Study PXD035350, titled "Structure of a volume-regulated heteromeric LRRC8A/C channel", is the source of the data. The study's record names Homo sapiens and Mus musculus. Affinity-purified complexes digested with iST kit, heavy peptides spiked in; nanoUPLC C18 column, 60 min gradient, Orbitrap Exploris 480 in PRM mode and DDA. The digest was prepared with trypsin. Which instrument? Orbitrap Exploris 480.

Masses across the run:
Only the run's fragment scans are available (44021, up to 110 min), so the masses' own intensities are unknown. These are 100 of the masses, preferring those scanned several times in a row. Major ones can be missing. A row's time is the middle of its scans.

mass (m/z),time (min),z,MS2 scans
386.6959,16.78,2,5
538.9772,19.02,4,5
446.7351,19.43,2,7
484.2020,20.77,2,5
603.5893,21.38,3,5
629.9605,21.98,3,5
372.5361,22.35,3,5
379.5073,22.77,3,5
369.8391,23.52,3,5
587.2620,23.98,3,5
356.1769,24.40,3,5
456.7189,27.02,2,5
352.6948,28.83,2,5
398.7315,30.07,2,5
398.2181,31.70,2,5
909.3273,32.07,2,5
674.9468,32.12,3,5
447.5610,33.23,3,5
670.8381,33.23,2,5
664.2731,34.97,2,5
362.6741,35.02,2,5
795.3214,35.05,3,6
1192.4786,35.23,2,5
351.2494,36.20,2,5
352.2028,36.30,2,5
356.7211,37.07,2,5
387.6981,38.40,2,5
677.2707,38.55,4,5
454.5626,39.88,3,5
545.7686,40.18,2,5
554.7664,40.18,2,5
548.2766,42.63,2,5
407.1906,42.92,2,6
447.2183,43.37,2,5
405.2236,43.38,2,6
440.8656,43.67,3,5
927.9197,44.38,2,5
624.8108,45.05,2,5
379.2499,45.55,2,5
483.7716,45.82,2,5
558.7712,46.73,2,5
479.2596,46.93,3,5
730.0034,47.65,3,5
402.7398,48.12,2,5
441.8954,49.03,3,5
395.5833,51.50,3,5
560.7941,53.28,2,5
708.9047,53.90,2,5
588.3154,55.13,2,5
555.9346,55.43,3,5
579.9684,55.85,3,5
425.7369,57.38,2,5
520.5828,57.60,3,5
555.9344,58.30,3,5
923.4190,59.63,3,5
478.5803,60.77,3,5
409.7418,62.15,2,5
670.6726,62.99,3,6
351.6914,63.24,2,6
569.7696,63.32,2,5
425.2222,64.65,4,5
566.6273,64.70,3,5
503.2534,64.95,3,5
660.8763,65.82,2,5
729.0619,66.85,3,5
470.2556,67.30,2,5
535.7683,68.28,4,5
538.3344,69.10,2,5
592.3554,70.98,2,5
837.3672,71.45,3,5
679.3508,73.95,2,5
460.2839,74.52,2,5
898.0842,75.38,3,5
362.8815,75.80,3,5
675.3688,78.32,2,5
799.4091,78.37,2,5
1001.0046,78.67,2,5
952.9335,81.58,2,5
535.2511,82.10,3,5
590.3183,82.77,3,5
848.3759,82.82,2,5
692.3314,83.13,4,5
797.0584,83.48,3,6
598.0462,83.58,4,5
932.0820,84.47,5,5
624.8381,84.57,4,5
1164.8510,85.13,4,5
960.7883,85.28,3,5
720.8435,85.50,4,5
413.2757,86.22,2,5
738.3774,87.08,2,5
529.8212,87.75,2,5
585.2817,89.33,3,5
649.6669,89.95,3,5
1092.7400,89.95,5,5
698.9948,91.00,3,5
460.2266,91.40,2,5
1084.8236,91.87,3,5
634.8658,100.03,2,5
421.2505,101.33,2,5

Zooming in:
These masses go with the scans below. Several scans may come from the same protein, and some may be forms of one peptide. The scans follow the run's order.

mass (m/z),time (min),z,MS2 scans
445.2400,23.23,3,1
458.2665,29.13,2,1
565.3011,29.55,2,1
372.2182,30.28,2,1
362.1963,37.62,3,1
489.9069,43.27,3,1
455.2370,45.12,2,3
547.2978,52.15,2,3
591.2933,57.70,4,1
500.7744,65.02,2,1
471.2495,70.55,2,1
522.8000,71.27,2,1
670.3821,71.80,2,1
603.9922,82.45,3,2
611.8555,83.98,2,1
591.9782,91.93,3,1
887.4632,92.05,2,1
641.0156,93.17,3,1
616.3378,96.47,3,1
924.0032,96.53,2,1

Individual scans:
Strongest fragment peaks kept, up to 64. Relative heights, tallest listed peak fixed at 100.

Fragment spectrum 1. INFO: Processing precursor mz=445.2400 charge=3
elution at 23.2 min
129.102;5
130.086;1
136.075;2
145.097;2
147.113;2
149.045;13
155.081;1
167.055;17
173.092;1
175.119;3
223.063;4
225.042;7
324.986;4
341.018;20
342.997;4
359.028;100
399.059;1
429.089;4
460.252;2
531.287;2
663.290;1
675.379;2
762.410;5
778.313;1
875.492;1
Matches:
- ATQSALSSSRPTK - fairly confident, 90%
From: Coatomer subunit beta (COPB1, P53618)
Fragment matches:
| m/z | ion |
|---|---|
| 129.102 | y1-H2O |
| 130.086 | y1-NH3 |
| 145.097 | a2 |
| 147.113 | y1 |
| 155.081 | b2-H2O |
| 173.092 | b2 |
| 675.379 | y6 |
| 762.410 | y7 |
| 875.492 | y8 |

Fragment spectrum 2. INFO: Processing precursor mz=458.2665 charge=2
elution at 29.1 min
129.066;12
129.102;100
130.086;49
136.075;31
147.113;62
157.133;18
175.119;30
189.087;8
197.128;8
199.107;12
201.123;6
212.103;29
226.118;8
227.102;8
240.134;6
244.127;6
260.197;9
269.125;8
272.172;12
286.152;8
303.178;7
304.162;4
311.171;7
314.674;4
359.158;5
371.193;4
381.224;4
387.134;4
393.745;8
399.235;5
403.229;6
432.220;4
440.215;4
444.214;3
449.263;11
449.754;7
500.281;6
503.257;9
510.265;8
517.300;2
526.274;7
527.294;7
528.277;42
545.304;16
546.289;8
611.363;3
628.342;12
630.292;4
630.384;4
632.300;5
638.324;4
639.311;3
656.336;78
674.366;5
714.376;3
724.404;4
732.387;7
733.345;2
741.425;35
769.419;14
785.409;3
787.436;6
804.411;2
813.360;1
Matches:
- ERLEQIK - fairly confident, 90%
Fragment matches:
| m/z | ion |
|---|---|
| 129.102 | y1-H2O |
| 130.086 | y1-NH3 |
| 147.113 | y1 |
| 260.197 | y2 |
| 269.125 | b2-NH3 |
| 286.152 | b2 |
| 371.193 | int(LEQ) |
| 381.224 | b3-H2O |
| 393.745 | y6++ |
| 399.235 | b3 |
| 449.263 | parent-H2O++ |
| 449.754 | parent-NH3++ |
| 500.281 | a4 |
| 510.265 | b4-H2O |
| 517.300 | y4 |
| 527.294 | int(RLEQ) |
| 528.277 | b4 |
| 628.342 | a5 |
| 630.384 | y5 |
| 638.324 | b5-H2O |
| 639.311 | b5-NH3 |
| 656.336 | b5 |
| 741.425 | a6 |
| 769.419 | b6 |

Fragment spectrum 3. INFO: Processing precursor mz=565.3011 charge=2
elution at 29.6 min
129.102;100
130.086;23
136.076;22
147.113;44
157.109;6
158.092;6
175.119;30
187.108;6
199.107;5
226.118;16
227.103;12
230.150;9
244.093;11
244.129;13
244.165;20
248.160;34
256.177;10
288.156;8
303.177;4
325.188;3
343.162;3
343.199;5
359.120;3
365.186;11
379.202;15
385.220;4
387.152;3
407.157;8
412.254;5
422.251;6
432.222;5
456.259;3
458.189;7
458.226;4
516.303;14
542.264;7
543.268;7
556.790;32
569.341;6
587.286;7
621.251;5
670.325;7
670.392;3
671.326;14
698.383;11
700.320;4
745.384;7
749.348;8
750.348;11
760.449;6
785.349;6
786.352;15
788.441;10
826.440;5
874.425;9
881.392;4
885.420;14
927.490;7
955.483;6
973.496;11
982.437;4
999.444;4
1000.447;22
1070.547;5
Matches:
- RVEALEQER - confident, 99%
From: TBC1 domain family member 2A (TBC1D2, Q9BYX2)
Fragment matches:
| m/z | ion |
|---|---|
| 157.109 | y1-H2O |
| 158.092 | y1-NH3 |
| 175.119 | y1 |
| 256.177 | b2 |
| 385.220 | b3 |
| 432.222 | y3 |
| 456.259 | b4 |
| 556.790 | parent-NH3++ |
| 569.341 | b5 |
| 670.392 | a6 |
| 698.383 | b6 |
| 745.384 | y6 |
| 826.440 | b7 |
| 874.425 | y7 |
| 927.490 | a8 |
| 955.483 | b8 |
| 973.496 | y8 |
Apparently also in the isolation window: KDVDGAYMTK (2+, m/z 564.27): y1 147.113, b2 244.129, y2 248.160, b3 343.199, y3 379.202, b4 458.226, y4 542.264, y6 670.325, b7 749.348, y7 785.349, y9 999.444

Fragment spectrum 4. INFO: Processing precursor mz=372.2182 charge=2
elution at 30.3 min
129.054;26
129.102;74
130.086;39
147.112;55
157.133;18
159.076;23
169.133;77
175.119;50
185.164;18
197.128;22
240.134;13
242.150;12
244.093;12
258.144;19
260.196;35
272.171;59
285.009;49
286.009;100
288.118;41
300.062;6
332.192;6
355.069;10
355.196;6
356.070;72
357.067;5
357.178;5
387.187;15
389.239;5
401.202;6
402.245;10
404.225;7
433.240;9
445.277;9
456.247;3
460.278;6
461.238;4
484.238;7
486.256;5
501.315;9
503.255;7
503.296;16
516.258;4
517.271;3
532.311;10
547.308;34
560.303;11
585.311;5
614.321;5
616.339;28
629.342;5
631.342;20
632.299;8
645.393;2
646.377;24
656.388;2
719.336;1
Matches:
- VPSAELK - fairly confident, 95%
From: TBC1 domain family member 2A (TBC1D2, Q9BYX2) (or a close relative)
Fragment matches:
| m/z | ion |
|---|---|
| 129.102 | y1-H2O |
| 130.086 | y1-NH3 |
| 147.112 | y1 |
| 169.133 | a2 |
| 197.128 | b2 |
| 260.196 | y2 |
| 288.118 | int(SAE) |
| 355.196 | b4 |
| 389.239 | y3 |
| 401.202 | int(SAEL) |
| 456.247 | a5 |
| 460.278 | y4 |
| 484.238 | b5 |
| 547.308 | y5 |

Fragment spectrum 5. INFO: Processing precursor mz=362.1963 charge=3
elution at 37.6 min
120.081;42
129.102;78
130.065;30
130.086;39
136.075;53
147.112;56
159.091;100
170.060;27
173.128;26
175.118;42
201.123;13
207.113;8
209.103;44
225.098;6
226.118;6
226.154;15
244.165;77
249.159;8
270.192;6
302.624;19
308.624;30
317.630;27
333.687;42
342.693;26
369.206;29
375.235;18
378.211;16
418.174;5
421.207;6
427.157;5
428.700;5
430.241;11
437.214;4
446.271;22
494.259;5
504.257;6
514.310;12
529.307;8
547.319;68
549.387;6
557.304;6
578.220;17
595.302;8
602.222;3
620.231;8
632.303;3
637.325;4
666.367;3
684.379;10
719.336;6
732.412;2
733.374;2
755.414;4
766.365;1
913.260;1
Matches:
- ESLAHTASLR - confident, 99%
From: TBC1 domain family member 2A (TBC1D2, Q9BYX2)
Fragment matches:
| m/z | ion |
|---|---|
| 175.118 | y1 |
| 270.192 | y2-H2O |
| 333.687 | y6-H2O++ |
| 342.693 | y6++ |
| 369.206 | y7-H2O++ |
| 375.235 | y3 |
| 378.211 | y7++ |
| 446.271 | y4 |
| 529.307 | y5-H2O |
| 547.319 | y5 |
| 666.367 | y6-H2O |
| 684.379 | y6 |
| 755.414 | y7 |

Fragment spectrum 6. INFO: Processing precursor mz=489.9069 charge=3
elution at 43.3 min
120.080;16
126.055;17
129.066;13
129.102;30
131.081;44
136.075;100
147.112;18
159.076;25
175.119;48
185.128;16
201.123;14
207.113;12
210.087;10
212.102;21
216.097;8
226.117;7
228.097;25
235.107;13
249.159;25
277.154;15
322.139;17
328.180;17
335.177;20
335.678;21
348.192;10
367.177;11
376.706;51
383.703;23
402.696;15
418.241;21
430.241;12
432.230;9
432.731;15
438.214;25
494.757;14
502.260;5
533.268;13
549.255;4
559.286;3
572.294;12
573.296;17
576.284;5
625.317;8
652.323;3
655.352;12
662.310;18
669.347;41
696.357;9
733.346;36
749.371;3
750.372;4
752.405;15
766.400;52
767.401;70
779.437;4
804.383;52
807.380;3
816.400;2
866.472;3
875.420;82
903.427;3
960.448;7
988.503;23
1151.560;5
Matches:
- ASSAYLAAAEDKDR - confident, 99%
From: TBC1 domain family member 2A (TBC1D2, Q9BYX2)
Fragment matches:
| m/z | ion |
|---|---|
| 131.081 | a2 |
| 136.075 | Y immonium |
| 159.076 | b2 |
| 175.119 | y1 |
| 185.128 | int(LA) |
| 207.113 | int(AY-CO) |
| 228.097 | b3-H2O |
| 235.107 | int(AY) |
| 249.159 | int(YL-CO) |
| 277.154 | int(YL) |
| 322.139 | int(SAY) |
| 348.192 | int(AYL) |
| 367.177 | y6++ |
| 402.696 | y7++ |
| 418.241 | y3 |
| 438.214 | y8++ |
| 494.757 | y9++ |
| 533.268 | y4 |
| 576.284 | y10++ |
| 662.310 | y5 |
| 733.346 | y6 |
| 804.383 | y7 |
| 875.420 | y8 |
| 988.503 | y9 |
| 1151.560 | y10 |
Apparently also in the isolation window: GGPPPPNWR (2+, m/z 489.25): b3 212.102, y4 572.294, y5 669.347, y6 766.400

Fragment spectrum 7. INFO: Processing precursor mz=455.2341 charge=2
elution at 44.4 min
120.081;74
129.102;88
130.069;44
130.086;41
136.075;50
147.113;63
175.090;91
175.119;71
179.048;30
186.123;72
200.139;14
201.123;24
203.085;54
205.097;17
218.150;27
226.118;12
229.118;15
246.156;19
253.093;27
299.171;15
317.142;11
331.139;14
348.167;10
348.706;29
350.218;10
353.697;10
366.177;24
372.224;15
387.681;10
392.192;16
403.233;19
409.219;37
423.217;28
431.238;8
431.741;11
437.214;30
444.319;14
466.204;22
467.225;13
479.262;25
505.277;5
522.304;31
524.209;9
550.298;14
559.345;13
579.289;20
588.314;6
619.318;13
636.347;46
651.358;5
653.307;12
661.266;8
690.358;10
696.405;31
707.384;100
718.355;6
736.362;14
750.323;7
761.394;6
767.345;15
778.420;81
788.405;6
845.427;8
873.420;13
Matches:
- MAANLYAR - confident, 99%
From: Coatomer subunit beta (COPB1, P53618)
Fragment matches:
| m/z | ion |
|---|---|
| 136.075 | Y immonium |
| 175.090 | a2 |
| 175.119 | y1 |
| 203.085 | b2 |
| 246.156 | y2 |
| 299.171 | int(ANL) |
| 392.192 | y3-NH3 |
| 409.219 | y3 |
| 505.277 | y4-NH3 |
| 522.304 | y4 |
| 619.318 | y5-NH3 |
| 636.347 | y5 |
| 690.358 | y6-NH3 |
| 707.384 | y6 |
| 761.394 | y7-NH3 |
| 778.420 | y7 |

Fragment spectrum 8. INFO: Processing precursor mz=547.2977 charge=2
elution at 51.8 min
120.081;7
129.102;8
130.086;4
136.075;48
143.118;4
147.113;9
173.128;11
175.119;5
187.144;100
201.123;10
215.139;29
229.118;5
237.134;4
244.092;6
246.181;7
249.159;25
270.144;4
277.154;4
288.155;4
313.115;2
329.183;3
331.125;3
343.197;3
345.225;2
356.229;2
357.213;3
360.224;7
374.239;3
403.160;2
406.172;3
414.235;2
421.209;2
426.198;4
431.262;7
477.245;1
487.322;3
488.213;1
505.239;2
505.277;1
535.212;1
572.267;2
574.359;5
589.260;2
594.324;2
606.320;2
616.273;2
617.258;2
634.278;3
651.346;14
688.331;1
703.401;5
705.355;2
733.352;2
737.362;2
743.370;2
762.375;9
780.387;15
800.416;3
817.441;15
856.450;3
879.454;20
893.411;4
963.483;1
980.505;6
Matches:
- TIVEGYANVK - confident, 99%
From: Syndetin (VPS50, Q96JG6)
Fragment matches:
| m/z | ion |
|---|---|
| 129.102 | y1-H2O |
| 130.086 | y1-NH3 |
| 136.075 | Y immonium |
| 147.113 | y1 |
| 187.144 | a2 |
| 201.123 | int(VE-CO) |
| 215.139 | b2 |
| 229.118 | int(VE) |
| 246.181 | y2 |
| 343.197 | y3-NH3 |
| 360.224 | y3 |
| 406.172 | int(GYAN) |
| 414.235 | y4-NH3 |
| 431.262 | y4 |
| 594.324 | y5 |
| 651.346 | y6 |
| 762.375 | y7-H2O |
| 780.387 | y7 |
| 879.454 | y8 |

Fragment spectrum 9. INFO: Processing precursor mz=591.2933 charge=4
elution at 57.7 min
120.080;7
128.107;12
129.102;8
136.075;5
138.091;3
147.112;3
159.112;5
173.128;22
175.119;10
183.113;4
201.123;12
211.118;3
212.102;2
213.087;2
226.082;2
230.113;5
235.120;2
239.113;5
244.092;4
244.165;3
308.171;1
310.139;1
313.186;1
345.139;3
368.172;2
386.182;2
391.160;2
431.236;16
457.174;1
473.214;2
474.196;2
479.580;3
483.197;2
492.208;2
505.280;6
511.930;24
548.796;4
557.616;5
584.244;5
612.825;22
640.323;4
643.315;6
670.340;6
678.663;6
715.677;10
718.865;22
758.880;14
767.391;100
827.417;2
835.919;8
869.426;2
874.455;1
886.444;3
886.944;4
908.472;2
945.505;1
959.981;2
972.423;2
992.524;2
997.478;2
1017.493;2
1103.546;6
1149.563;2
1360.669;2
Matches:
- VTQDFTHPPDQSPLRPDAANR - confident, 99%
From: TBC1 domain family member 2A (TBC1D2, Q9BYX2)
Fragment matches:
| m/z | ion |
|---|---|
| 120.080 | F immonium |
| 173.128 | a2 |
| 175.119 | y1 |
| 183.113 | b2-H2O |
| 201.123 | b2 |
| 211.118 | int(TH-CO) |
| 212.102 | int(TQ-H2O) |
| 213.087 | int(PD) |
| 230.113 | int(TQ) |
| 235.120 | int(HP) |
| 239.113 | int(TH) |
| 244.092 | int(QD) |
| 310.139 | int(PPD) |
| 345.139 | int(TQD) |
| 368.172 | int(FTH-H2O) |
| 386.182 | int(FTH) |
| 391.160 | int(QDF) |
| 431.236 | y4 |
| 479.580 | y13+++ |
| 492.208 | int(TQDF) |
| 505.280 | y9++ |
| 511.930 | y14+++ |
| 548.796 | y10++ |
| 557.616 | y15+++ |
| 612.825 | y11++ |
| 640.323 | y17+++ |
| 643.315 | y6 |
| 670.340 | y12++ |
| 678.663 | y18+++ |
| 718.865 | y13++ |
| 758.880 | y14-NH3++ |
| 767.391 | y14++ |
| 835.919 | y15++ |
| 886.444 | y16++ |
| 886.944 | y16++ M+1 |
| 959.981 | y17++ |
| 992.524 | y9-NH3 |
| 1017.493 | y18++ |

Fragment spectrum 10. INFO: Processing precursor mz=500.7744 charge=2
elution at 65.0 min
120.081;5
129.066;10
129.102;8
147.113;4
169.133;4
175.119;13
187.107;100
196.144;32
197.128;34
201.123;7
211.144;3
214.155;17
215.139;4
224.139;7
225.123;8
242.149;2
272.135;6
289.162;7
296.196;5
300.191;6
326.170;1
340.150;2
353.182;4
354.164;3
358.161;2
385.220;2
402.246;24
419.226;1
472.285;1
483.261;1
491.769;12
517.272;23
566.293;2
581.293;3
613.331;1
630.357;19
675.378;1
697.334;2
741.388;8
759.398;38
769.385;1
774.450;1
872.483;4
Matches:
- QIELDLNR - confident, 99%
From: TBC1 domain family member 2A (TBC1D2, Q9BYX2)
Fragment matches:
| m/z | ion |
|---|---|
| 175.119 | y1 |
| 214.155 | a2 |
| 224.139 | b2-H2O |
| 225.123 | b2-NH3 |
| 242.149 | b2 |
| 272.135 | y2-NH3 |
| 289.162 | y2 |
| 340.150 | int(ELD-H2O) |
| 353.182 | b3-H2O |
| 354.164 | b3-NH3 |
| 358.161 | int(ELD) |
| 385.220 | y3-NH3 |
| 402.246 | y3 |
| 491.769 | parent-H2O++ |
| 517.272 | y4 |
| 581.293 | b5-H2O |
| 613.331 | y5-NH3 |
| 630.357 | y5 |
| 741.388 | y6-H2O |
| 759.398 | y6 |
| 872.483 | y7 |

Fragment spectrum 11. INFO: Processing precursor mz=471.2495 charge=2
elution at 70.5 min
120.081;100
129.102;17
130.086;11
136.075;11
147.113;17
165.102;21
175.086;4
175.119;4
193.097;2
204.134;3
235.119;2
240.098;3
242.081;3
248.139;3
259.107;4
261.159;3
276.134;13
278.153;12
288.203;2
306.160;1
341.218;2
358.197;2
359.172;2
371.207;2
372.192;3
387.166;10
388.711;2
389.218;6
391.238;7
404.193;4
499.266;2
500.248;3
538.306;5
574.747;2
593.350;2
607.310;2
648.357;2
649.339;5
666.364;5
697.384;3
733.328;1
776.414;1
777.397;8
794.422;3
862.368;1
Matches:
- FQQFLMK - confident, 99%
From: Syndetin (VPS50, Q96JG6)
Fragment matches:
| m/z | ion |
|---|---|
| 120.081 | F immonium |
| 129.102 | y1-H2O |
| 130.086 | y1-NH3 |
| 147.113 | y1 |
| 248.139 | a2 |
| 259.107 | b2-NH3 |
| 261.159 | int(FL) |
| 276.134 | b2 |
| 278.153 | y2 |
| 387.166 | b3-NH3 |
| 389.218 | int(QFL) |
| 391.238 | y3 |
| 404.193 | b3 |
| 538.306 | y4 |
| 649.339 | y5-NH3 |
| 666.364 | y5 |
| 777.397 | y6-NH3 |
| 794.422 | y6 |

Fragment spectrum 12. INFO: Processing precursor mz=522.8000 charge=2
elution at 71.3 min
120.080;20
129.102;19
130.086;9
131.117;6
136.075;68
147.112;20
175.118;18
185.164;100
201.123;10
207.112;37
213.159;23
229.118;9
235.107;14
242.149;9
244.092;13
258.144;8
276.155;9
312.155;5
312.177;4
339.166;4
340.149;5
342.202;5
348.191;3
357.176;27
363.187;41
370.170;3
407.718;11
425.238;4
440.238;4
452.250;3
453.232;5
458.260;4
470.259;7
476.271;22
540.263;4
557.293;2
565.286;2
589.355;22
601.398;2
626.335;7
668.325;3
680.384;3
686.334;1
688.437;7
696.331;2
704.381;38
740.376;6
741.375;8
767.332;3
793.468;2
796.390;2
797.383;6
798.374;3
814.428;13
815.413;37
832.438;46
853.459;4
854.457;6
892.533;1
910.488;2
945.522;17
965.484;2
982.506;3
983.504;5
Matches:
- VLQDLLSEK - confident, 99%
From: TBC1 domain family member 2A (TBC1D2, Q9BYX2)
Fragment matches:
| m/z | ion |
|---|---|
| 129.102 | y1-H2O |
| 130.086 | y1-NH3 |
| 147.112 | y1 |
| 185.164 | a2 |
| 201.123 | int(LS) |
| 213.159 | b2 |
| 229.118 | int(DL) |
| 242.149 | int(LQ) |
| 244.092 | int(QD) |
| 258.144 | y2-H2O |
| 276.155 | y2 |
| 342.202 | int(DLL) |
| 357.176 | int(LQD) |
| 363.187 | y3 |
| 407.718 | y7-H2O++ |
| 458.260 | y4-H2O |
| 470.259 | int(LQDL) |
| 476.271 | y4 |
| 589.355 | y5 |
| 704.381 | y6 |
| 814.428 | y7-H2O |
| 815.413 | y7-NH3 |
| 832.438 | y7 |
| 945.522 | y8 |
Apparently also in the isolation window: AYIAYELNSVQHR (3+, m/z 521.94): y1 175.118, b2 235.107, y2 312.177, b3 348.191, y3 440.238, y5 626.335, y6 740.376, y7 853.459, y8 982.506

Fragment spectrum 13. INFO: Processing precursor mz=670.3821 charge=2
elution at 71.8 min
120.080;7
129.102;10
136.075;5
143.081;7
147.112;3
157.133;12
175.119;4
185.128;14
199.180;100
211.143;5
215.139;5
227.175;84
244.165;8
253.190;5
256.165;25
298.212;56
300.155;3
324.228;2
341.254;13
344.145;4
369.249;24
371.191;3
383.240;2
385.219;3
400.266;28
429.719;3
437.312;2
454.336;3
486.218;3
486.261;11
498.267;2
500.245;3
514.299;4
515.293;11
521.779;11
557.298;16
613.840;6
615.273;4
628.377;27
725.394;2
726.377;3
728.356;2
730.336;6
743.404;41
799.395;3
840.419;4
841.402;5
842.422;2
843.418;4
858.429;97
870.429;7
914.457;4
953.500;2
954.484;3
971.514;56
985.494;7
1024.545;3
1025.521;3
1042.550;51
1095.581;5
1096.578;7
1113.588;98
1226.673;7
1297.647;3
Matches:
- LLAAIDDIDRPK - confident, 99%
From: Syndetin (VPS50, Q96JG6)
Fragment matches:
| m/z | ion |
|---|---|
| 129.102 | y1-H2O |
| 143.081 | int(AA) |
| 147.112 | y1 |
| 157.133 | int(LA-CO) |
| 185.128 | int(LA) |
| 199.180 | a2 |
| 227.175 | b2 |
| 244.165 | y2 |
| 256.165 | int(LAA) |
| 298.212 | b3 |
| 300.155 | int(AID) |
| 341.254 | a4 |
| 344.145 | int(IDD) |
| 369.249 | b4 |
| 371.191 | int(AAID) |
| 383.240 | y3-NH3 |
| 385.219 | int(IDR) |
| 400.266 | y3 |
| 429.719 | y7++ |
| 486.261 | y8++ |
| 498.267 | y4-NH3 |
| 500.245 | int(DIDR) |
| 515.293 | y4 |
| 521.779 | y9++ |
| 557.298 | y10++ |
| 613.840 | y11++ |
| 628.377 | y5 |
| 725.394 | y6-H2O |
| 726.377 | y6-NH3 |
| 743.404 | y6 |
| 840.419 | y7-H2O |
| 841.402 | y7-NH3 |
| 858.429 | y7 |
| 953.500 | y8-H2O |
| 954.484 | y8-NH3 |
| 971.514 | y8 |
| 1024.545 | y9-H2O |
| 1025.521 | y9-NH3 |
| 1042.550 | y9 |
| 1095.581 | y10-H2O |
| 1113.588 | y10 |
| 1226.673 | y11 |

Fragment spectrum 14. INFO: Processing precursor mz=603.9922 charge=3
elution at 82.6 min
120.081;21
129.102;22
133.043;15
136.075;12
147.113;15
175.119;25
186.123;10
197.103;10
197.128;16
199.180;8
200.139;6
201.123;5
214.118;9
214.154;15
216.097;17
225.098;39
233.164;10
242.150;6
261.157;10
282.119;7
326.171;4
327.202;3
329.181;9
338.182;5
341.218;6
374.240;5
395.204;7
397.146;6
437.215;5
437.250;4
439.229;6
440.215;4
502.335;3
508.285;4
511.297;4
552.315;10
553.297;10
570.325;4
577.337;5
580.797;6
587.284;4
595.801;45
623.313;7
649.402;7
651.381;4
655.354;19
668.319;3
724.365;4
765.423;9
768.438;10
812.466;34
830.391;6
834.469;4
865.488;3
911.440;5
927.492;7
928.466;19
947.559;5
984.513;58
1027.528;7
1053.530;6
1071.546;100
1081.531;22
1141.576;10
Matches:
- QLTNLVNVC[+57.0215]LGSHINK - confident, 99%
From: Syndetin (VPS50, Q96JG6)
Fragment matches:
| m/z | ion |
|---|---|
| 129.102 | y1-H2O |
| 133.043 | C(cam) immonium |
| 147.113 | y1 |
| 214.154 | a2 |
| 242.150 | b2 |
| 261.157 | y2 |
| 326.171 | b3-NH3 |
| 327.202 | int(NLV) |
| 329.181 | int(LTN) |
| 338.182 | int(SHI) |
| 374.240 | y3 |
| 395.204 | int(LGSH) |
| 439.229 | b4-H2O |
| 440.215 | b4-NH3 |
| 511.297 | y4 |
| 552.315 | b5-H2O |
| 553.297 | b5-NH3 |
| 570.325 | b5 |
| 651.381 | b6-H2O |
| 655.354 | y6 |
| 765.423 | b7-H2O |
| 768.438 | y7 |
| 865.488 | b8-NH3 |
| 911.440 | y8-NH3 |
| 928.466 | y8 |
| 1027.528 | y9 |
| 1141.576 | y10 |
Apparently also in the isolation window: HSGDYFTLLR (2+, m/z 604.81): y1 175.119, b2 225.098, b3 282.119, b4 397.146, y4 502.335, y5 649.402, y6 812.466, y7 927.492, y8 984.513, y9 1071.546

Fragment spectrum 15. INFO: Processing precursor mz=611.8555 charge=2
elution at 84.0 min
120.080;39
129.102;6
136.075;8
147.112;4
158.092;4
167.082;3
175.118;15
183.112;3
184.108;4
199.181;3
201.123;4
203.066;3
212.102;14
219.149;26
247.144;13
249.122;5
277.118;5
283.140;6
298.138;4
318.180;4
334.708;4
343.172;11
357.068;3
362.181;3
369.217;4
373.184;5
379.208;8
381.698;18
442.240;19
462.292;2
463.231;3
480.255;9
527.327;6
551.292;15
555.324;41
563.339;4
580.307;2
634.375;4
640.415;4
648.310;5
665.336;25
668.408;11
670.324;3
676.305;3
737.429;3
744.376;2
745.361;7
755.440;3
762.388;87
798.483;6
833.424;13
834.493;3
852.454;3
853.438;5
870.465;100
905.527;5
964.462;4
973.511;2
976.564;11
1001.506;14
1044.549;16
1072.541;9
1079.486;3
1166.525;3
Matches:
- FVAASLATTLTK - fairly confident, 90%
From: Coatomer subunit beta (COPB1, P53618)
Fragment matches:
| m/z | ion |
|---|---|
| 120.080 | F immonium |
| 129.102 | y1-H2O |
| 147.112 | y1 |
| 219.149 | a2 |
| 247.144 | b2 |
| 318.180 | b3 |
| 462.292 | y4 |
| 563.339 | y5 |
| 634.375 | y6 |
| 834.493 | y8 |
| 905.527 | y9 |
| 976.564 | y10 |

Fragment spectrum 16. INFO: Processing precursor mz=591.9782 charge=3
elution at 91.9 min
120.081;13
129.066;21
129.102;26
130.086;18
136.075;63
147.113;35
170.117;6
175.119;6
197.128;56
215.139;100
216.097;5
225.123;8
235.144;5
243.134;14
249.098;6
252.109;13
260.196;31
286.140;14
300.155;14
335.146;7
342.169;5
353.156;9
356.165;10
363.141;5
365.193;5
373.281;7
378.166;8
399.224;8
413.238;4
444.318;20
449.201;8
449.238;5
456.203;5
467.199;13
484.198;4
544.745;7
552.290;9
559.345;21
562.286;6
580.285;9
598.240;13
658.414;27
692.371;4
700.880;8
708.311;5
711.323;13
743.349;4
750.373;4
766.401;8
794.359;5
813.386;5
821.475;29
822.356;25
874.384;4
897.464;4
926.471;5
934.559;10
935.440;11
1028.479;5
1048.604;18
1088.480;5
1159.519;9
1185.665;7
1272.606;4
Matches:
- EIMSQHNIYVDALLK - confident, 99%
From: Syndetin (VPS50, Q96JG6)
Fragment matches:
| m/z | ion |
|---|---|
| 129.102 | y1-H2O |
| 130.086 | y1-NH3 |
| 136.075 | Y immonium |
| 147.113 | y1 |
| 215.139 | a2 |
| 216.097 | int(SQ) |
| 225.123 | b2-H2O |
| 243.134 | b2 |
| 252.109 | int(HN) |
| 260.196 | y2 |
| 286.140 | int(VDA) |
| 300.155 | int(DAL) |
| 335.146 | int(SQH-H2O) |
| 353.156 | int(SQH) |
| 356.165 | b3-H2O |
| 365.193 | int(HNI) |
| 373.281 | y3 |
| 378.166 | int(YVD) |
| 399.224 | int(VDAL) |
| 413.238 | int(DALL) |
| 444.318 | y4 |
| 449.201 | int(YVDA) |
| 467.199 | int(SQHN) |
| 484.198 | int(MSQH) |
| 559.345 | y5 |
| 658.414 | y6 |
| 692.371 | y12-NH3++ |
| 700.880 | y12++ |
| 708.311 | b6-H2O |
| 766.401 | y13++ |
| 821.475 | y7 |
| 822.356 | b7-H2O |
| 934.559 | y8 |
| 935.440 | b8-H2O |
| 1048.604 | y9 |
| 1185.665 | y10 |

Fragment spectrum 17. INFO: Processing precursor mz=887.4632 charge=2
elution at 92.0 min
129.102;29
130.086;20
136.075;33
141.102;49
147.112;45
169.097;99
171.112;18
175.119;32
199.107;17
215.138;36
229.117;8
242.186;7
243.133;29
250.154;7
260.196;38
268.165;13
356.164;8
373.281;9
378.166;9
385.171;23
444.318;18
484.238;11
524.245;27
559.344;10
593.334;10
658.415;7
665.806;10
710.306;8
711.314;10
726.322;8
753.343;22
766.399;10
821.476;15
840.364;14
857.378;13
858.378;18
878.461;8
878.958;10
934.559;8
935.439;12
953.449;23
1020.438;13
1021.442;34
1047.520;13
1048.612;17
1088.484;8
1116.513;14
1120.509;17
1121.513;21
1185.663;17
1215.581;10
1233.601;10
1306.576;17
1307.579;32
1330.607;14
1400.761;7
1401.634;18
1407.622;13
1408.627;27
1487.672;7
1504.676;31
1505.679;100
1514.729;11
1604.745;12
Same neutral mass as scan 16, at another charge and at about the same time. Shared peaks include scan 16's y3, y4, y5, y6, y7, y8, y10 and y13++.
Matches:
- EIMSQHNIYVDALLK - confident, 99%
From: Syndetin (VPS50, Q96JG6)
Fragment matches:
| m/z | ion |
|---|---|
| 129.102 | y1-H2O |
| 130.086 | y1-NH3 |
| 136.075 | Y immonium |
| 147.112 | y1 |
| 215.138 | a2 |
| 242.186 | y2-H2O |
| 243.133 | b2 |
| 260.196 | y2 |
| 356.164 | b3-H2O |
| 373.281 | y3 |
| 378.166 | int(YVD) |
| 444.318 | y4 |
| 559.344 | y5 |
| 593.334 | y10++ |
| 658.415 | y6 |
| 665.806 | b11++ |
| 726.322 | b6 |
| 766.399 | y13++ |
| 821.476 | y7 |
| 840.364 | b7 |
| 878.461 | parent-H2O++ |
| 878.958 | parent-H2O++ M+1 |
| 934.559 | y8 |
| 935.439 | b8-H2O |
| 953.449 | b8 |
| 1116.513 | b9 |
| 1185.663 | y10 |
| 1215.581 | b10 |
| 1330.607 | b11 |
| 1400.761 | y12 |
| 1401.634 | b12 |
| 1514.729 | b13 |
Apparently also in the isolation window: APVPTGEVYFADSFDR (2+, m/z 885.92): b2 169.097, y1 175.119, b3 268.165, y4 524.245, y6 710.306, y7 857.378, y8 1020.438

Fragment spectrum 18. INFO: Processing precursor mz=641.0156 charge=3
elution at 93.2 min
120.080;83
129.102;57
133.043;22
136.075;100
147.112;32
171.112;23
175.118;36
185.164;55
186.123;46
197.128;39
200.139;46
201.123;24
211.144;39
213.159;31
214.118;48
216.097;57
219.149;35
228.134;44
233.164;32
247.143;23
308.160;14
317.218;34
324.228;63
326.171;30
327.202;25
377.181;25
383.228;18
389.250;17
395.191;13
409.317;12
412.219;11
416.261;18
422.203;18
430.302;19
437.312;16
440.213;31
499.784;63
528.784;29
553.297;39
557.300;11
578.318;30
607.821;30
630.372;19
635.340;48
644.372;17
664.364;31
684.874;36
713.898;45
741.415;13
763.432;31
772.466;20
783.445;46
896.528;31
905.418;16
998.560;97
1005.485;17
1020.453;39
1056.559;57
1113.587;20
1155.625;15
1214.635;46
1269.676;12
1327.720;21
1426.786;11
Matches:
- [-17.0265]-QLTNLVNVC[+57.0215]LGSHINKK - confident, 99%
From: Syndetin (VPS50, Q96JG6)
Fragment matches:
| m/z | ion |
|---|---|
| 129.102 | y1-H2O |
| 133.043 | C(cam) immonium |
| 147.112 | y1 |
| 197.128 | a2 |
| 308.160 | b3-H2O |
| 326.171 | b3 |
| 327.202 | int(NLV) |
| 389.250 | y3 |
| 412.219 | a4 |
| 422.203 | b4-H2O |
| 440.213 | b4 |
| 528.784 | y9++ |
| 553.297 | b5 |
| 578.318 | y10++ |
| 635.340 | y11++ |
| 684.874 | y12++ |
| 741.415 | y13++ |
| 783.445 | y7 |
| 896.528 | y8 |
| 1056.559 | y9 |
| 1155.625 | y10 |
| 1269.676 | y11 |
Apparently also in the isolation window: LGVQVVITDPEKLDQIR (3+, m/z 641.70): b2 171.112, y1 175.118, y3 416.261, y5 644.372, y6 772.466, y8 998.560, y9 1113.587, y10 1214.635, y11 1327.720, y12 1426.786

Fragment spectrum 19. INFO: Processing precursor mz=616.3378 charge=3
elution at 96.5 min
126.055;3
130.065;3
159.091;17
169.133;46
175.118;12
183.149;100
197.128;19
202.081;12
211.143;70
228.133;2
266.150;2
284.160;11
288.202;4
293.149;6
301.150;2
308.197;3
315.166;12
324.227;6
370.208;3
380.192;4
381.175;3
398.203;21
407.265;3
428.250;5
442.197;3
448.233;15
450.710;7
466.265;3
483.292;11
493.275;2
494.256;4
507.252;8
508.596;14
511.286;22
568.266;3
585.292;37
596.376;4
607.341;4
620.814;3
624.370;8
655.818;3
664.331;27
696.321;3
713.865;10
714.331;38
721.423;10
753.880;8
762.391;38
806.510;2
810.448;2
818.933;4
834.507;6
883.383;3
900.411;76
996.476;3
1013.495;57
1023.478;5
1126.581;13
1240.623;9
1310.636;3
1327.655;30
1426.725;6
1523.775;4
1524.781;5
Matches:
- IPLPVSNILWEHC[+57.0215]IR - confident, 99%
From: Syndetin (VPS50, Q96JG6)
Fragment matches:
| m/z | ion |
|---|---|
| 159.091 | W immonium |
| 169.133 | int(PV-CO) |
| 175.118 | y1 |
| 183.149 | a2 |
| 197.128 | int(PV) |
| 202.081 | int(SN) |
| 211.143 | b2 |
| 228.133 | int(NI) |
| 266.150 | int(PVS-H2O) |
| 284.160 | int(PVS) |
| 288.202 | y2 |
| 293.149 | y4++ |
| 301.150 | int(VSN) |
| 308.197 | int(PLP) |
| 315.166 | int(SNI) |
| 324.227 | b3 |
| 398.203 | int(PVSN) |
| 407.265 | int(PLPV) |
| 428.250 | int(SNIL) |
| 442.197 | y6-NH3++ |
| 448.233 | y3 |
| 450.710 | y6++ |
| 507.252 | y7++ |
| 508.596 | y12+++ |
| 511.286 | int(PVSNI) |
| 568.266 | y4-NH3 |
| 585.292 | y4 |
| 620.814 | y9++ |
| 624.370 | int(PVSNIL) |
| 655.818 | y10-NH3++ |
| 664.331 | y10++ |
| 696.321 | y5-H2O |
| 713.865 | y11++ |
| 714.331 | y5 |
| 721.423 | b7 |
| 753.880 | y12-NH3++ |
| 762.391 | y12++ |
| 806.510 | a8 |
| 818.933 | y13++ |
| 834.507 | b8 |
| 883.383 | y6-NH3 |
| 900.411 | y6 |
| 996.476 | y7-NH3 |
| 1013.495 | y7 |
| 1126.581 | y8 |
| 1240.623 | y9 |
| 1310.636 | y10-NH3 |
| 1327.655 | y10 |
| 1426.725 | y11 |
| 1523.775 | y12 |
| 1524.781 | y12 M+1 |

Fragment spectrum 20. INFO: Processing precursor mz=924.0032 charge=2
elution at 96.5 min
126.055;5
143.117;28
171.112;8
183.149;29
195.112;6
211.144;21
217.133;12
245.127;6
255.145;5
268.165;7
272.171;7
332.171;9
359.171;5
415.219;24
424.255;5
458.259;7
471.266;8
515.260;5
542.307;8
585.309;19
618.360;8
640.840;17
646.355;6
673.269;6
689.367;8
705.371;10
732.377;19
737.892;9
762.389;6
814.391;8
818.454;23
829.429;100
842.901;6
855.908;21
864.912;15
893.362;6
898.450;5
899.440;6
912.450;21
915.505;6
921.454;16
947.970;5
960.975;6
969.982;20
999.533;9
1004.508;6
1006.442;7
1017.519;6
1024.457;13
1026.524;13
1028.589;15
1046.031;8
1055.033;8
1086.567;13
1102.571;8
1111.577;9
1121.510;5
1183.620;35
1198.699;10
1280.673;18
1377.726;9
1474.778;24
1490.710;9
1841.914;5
Matches:
- IPLPVSNILWEHC[+57.0215]IR - tentative, 60%
- another sequence or form - tentative, 40%
From: Syndetin (VPS50, Q96JG6), if the peptide is right
Fragment matches:
| m/z | ion |
|---|---|
| 183.149 | a2 |
| 211.144 | b2 |
| 762.389 | y12++ |
| 915.505 | parent-NH3++ |
Apparently also in the isolation window: AVPIPPHPIYIPPSMMEHTLPPPPSGLPFNAQPR (4+, m/z 924.73): b2 171.112, b3 268.165, y2 272.171, y4 471.266, y5 585.309, y6 732.377, y7 829.429, y9 999.533, y10 1086.567, y11 1183.620, b11 1198.699, y12 1280.673, y13 1377.726, y14 1474.778

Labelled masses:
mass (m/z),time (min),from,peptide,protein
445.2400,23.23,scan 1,ATQSALSSSRPTK,COPB1
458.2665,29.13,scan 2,ERLEQIK,-
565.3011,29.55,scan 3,RVEALEQER,TBC1D2
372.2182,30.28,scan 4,VPSAELK,TBC1D2 (or a close relative)
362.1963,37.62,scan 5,ESLAHTASLR,TBC1D2
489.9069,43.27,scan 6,ASSAYLAAAEDKDR,TBC1D2
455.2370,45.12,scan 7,MAANLYAR,COPB1
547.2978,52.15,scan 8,TIVEGYANVK,VPS50
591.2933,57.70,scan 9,VTQDFTHPPDQSPLRPDAANR,TBC1D2
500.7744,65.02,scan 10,QIELDLNR,TBC1D2
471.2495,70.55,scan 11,FQQFLMK,VPS50
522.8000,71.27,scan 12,VLQDLLSEK,TBC1D2
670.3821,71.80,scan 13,LLAAIDDIDRPK,VPS50
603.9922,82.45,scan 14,QLTNLVNVC[+57.0215]LGSHINK,VPS50
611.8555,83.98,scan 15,FVAASLATTLTK,COPB1
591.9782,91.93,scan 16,EIMSQHNIYVDALLK,VPS50
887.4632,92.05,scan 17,EIMSQHNIYVDALLK,VPS50
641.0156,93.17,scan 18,[-17.0265]-QLTNLVNVC[+57.0215]LGSHINKK,VPS50
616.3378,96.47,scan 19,IPLPVSNILWEHC[+57.0215]IR,VPS50
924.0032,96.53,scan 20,IPLPVSNILWEHC[+57.0215]IR (uncertain),"VPS50, if the peptide is right"

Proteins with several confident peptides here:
- Scans 1, 7 and 15: 3 peptides of Coatomer subunit beta (COPB1, P53618). These scans cover residues 522-534, 552-563 and 891-898 of its 953 residues.
- Scans 3, 4, 5, 6, 9, 10 and 12: 7 peptides of TBC1 domain family member 2A (TBC1D2, Q9BYX2). These scans cover residues 345-358, 375-393, 425-445, 613-619, 669-676 and 762-770 of its 928 residues. 1 of the peptides could also come from a close relative.
- Scans 8, 11, 13, 14, 16, 17, 18 and 19: 7 peptides of Syndetin (VPS50, Q96JG6). These scans cover residues 807-821, 839-853, 858-867, 881-887, 931-947 and 952-963 of its 964 residues. Scan 20 may belong here too.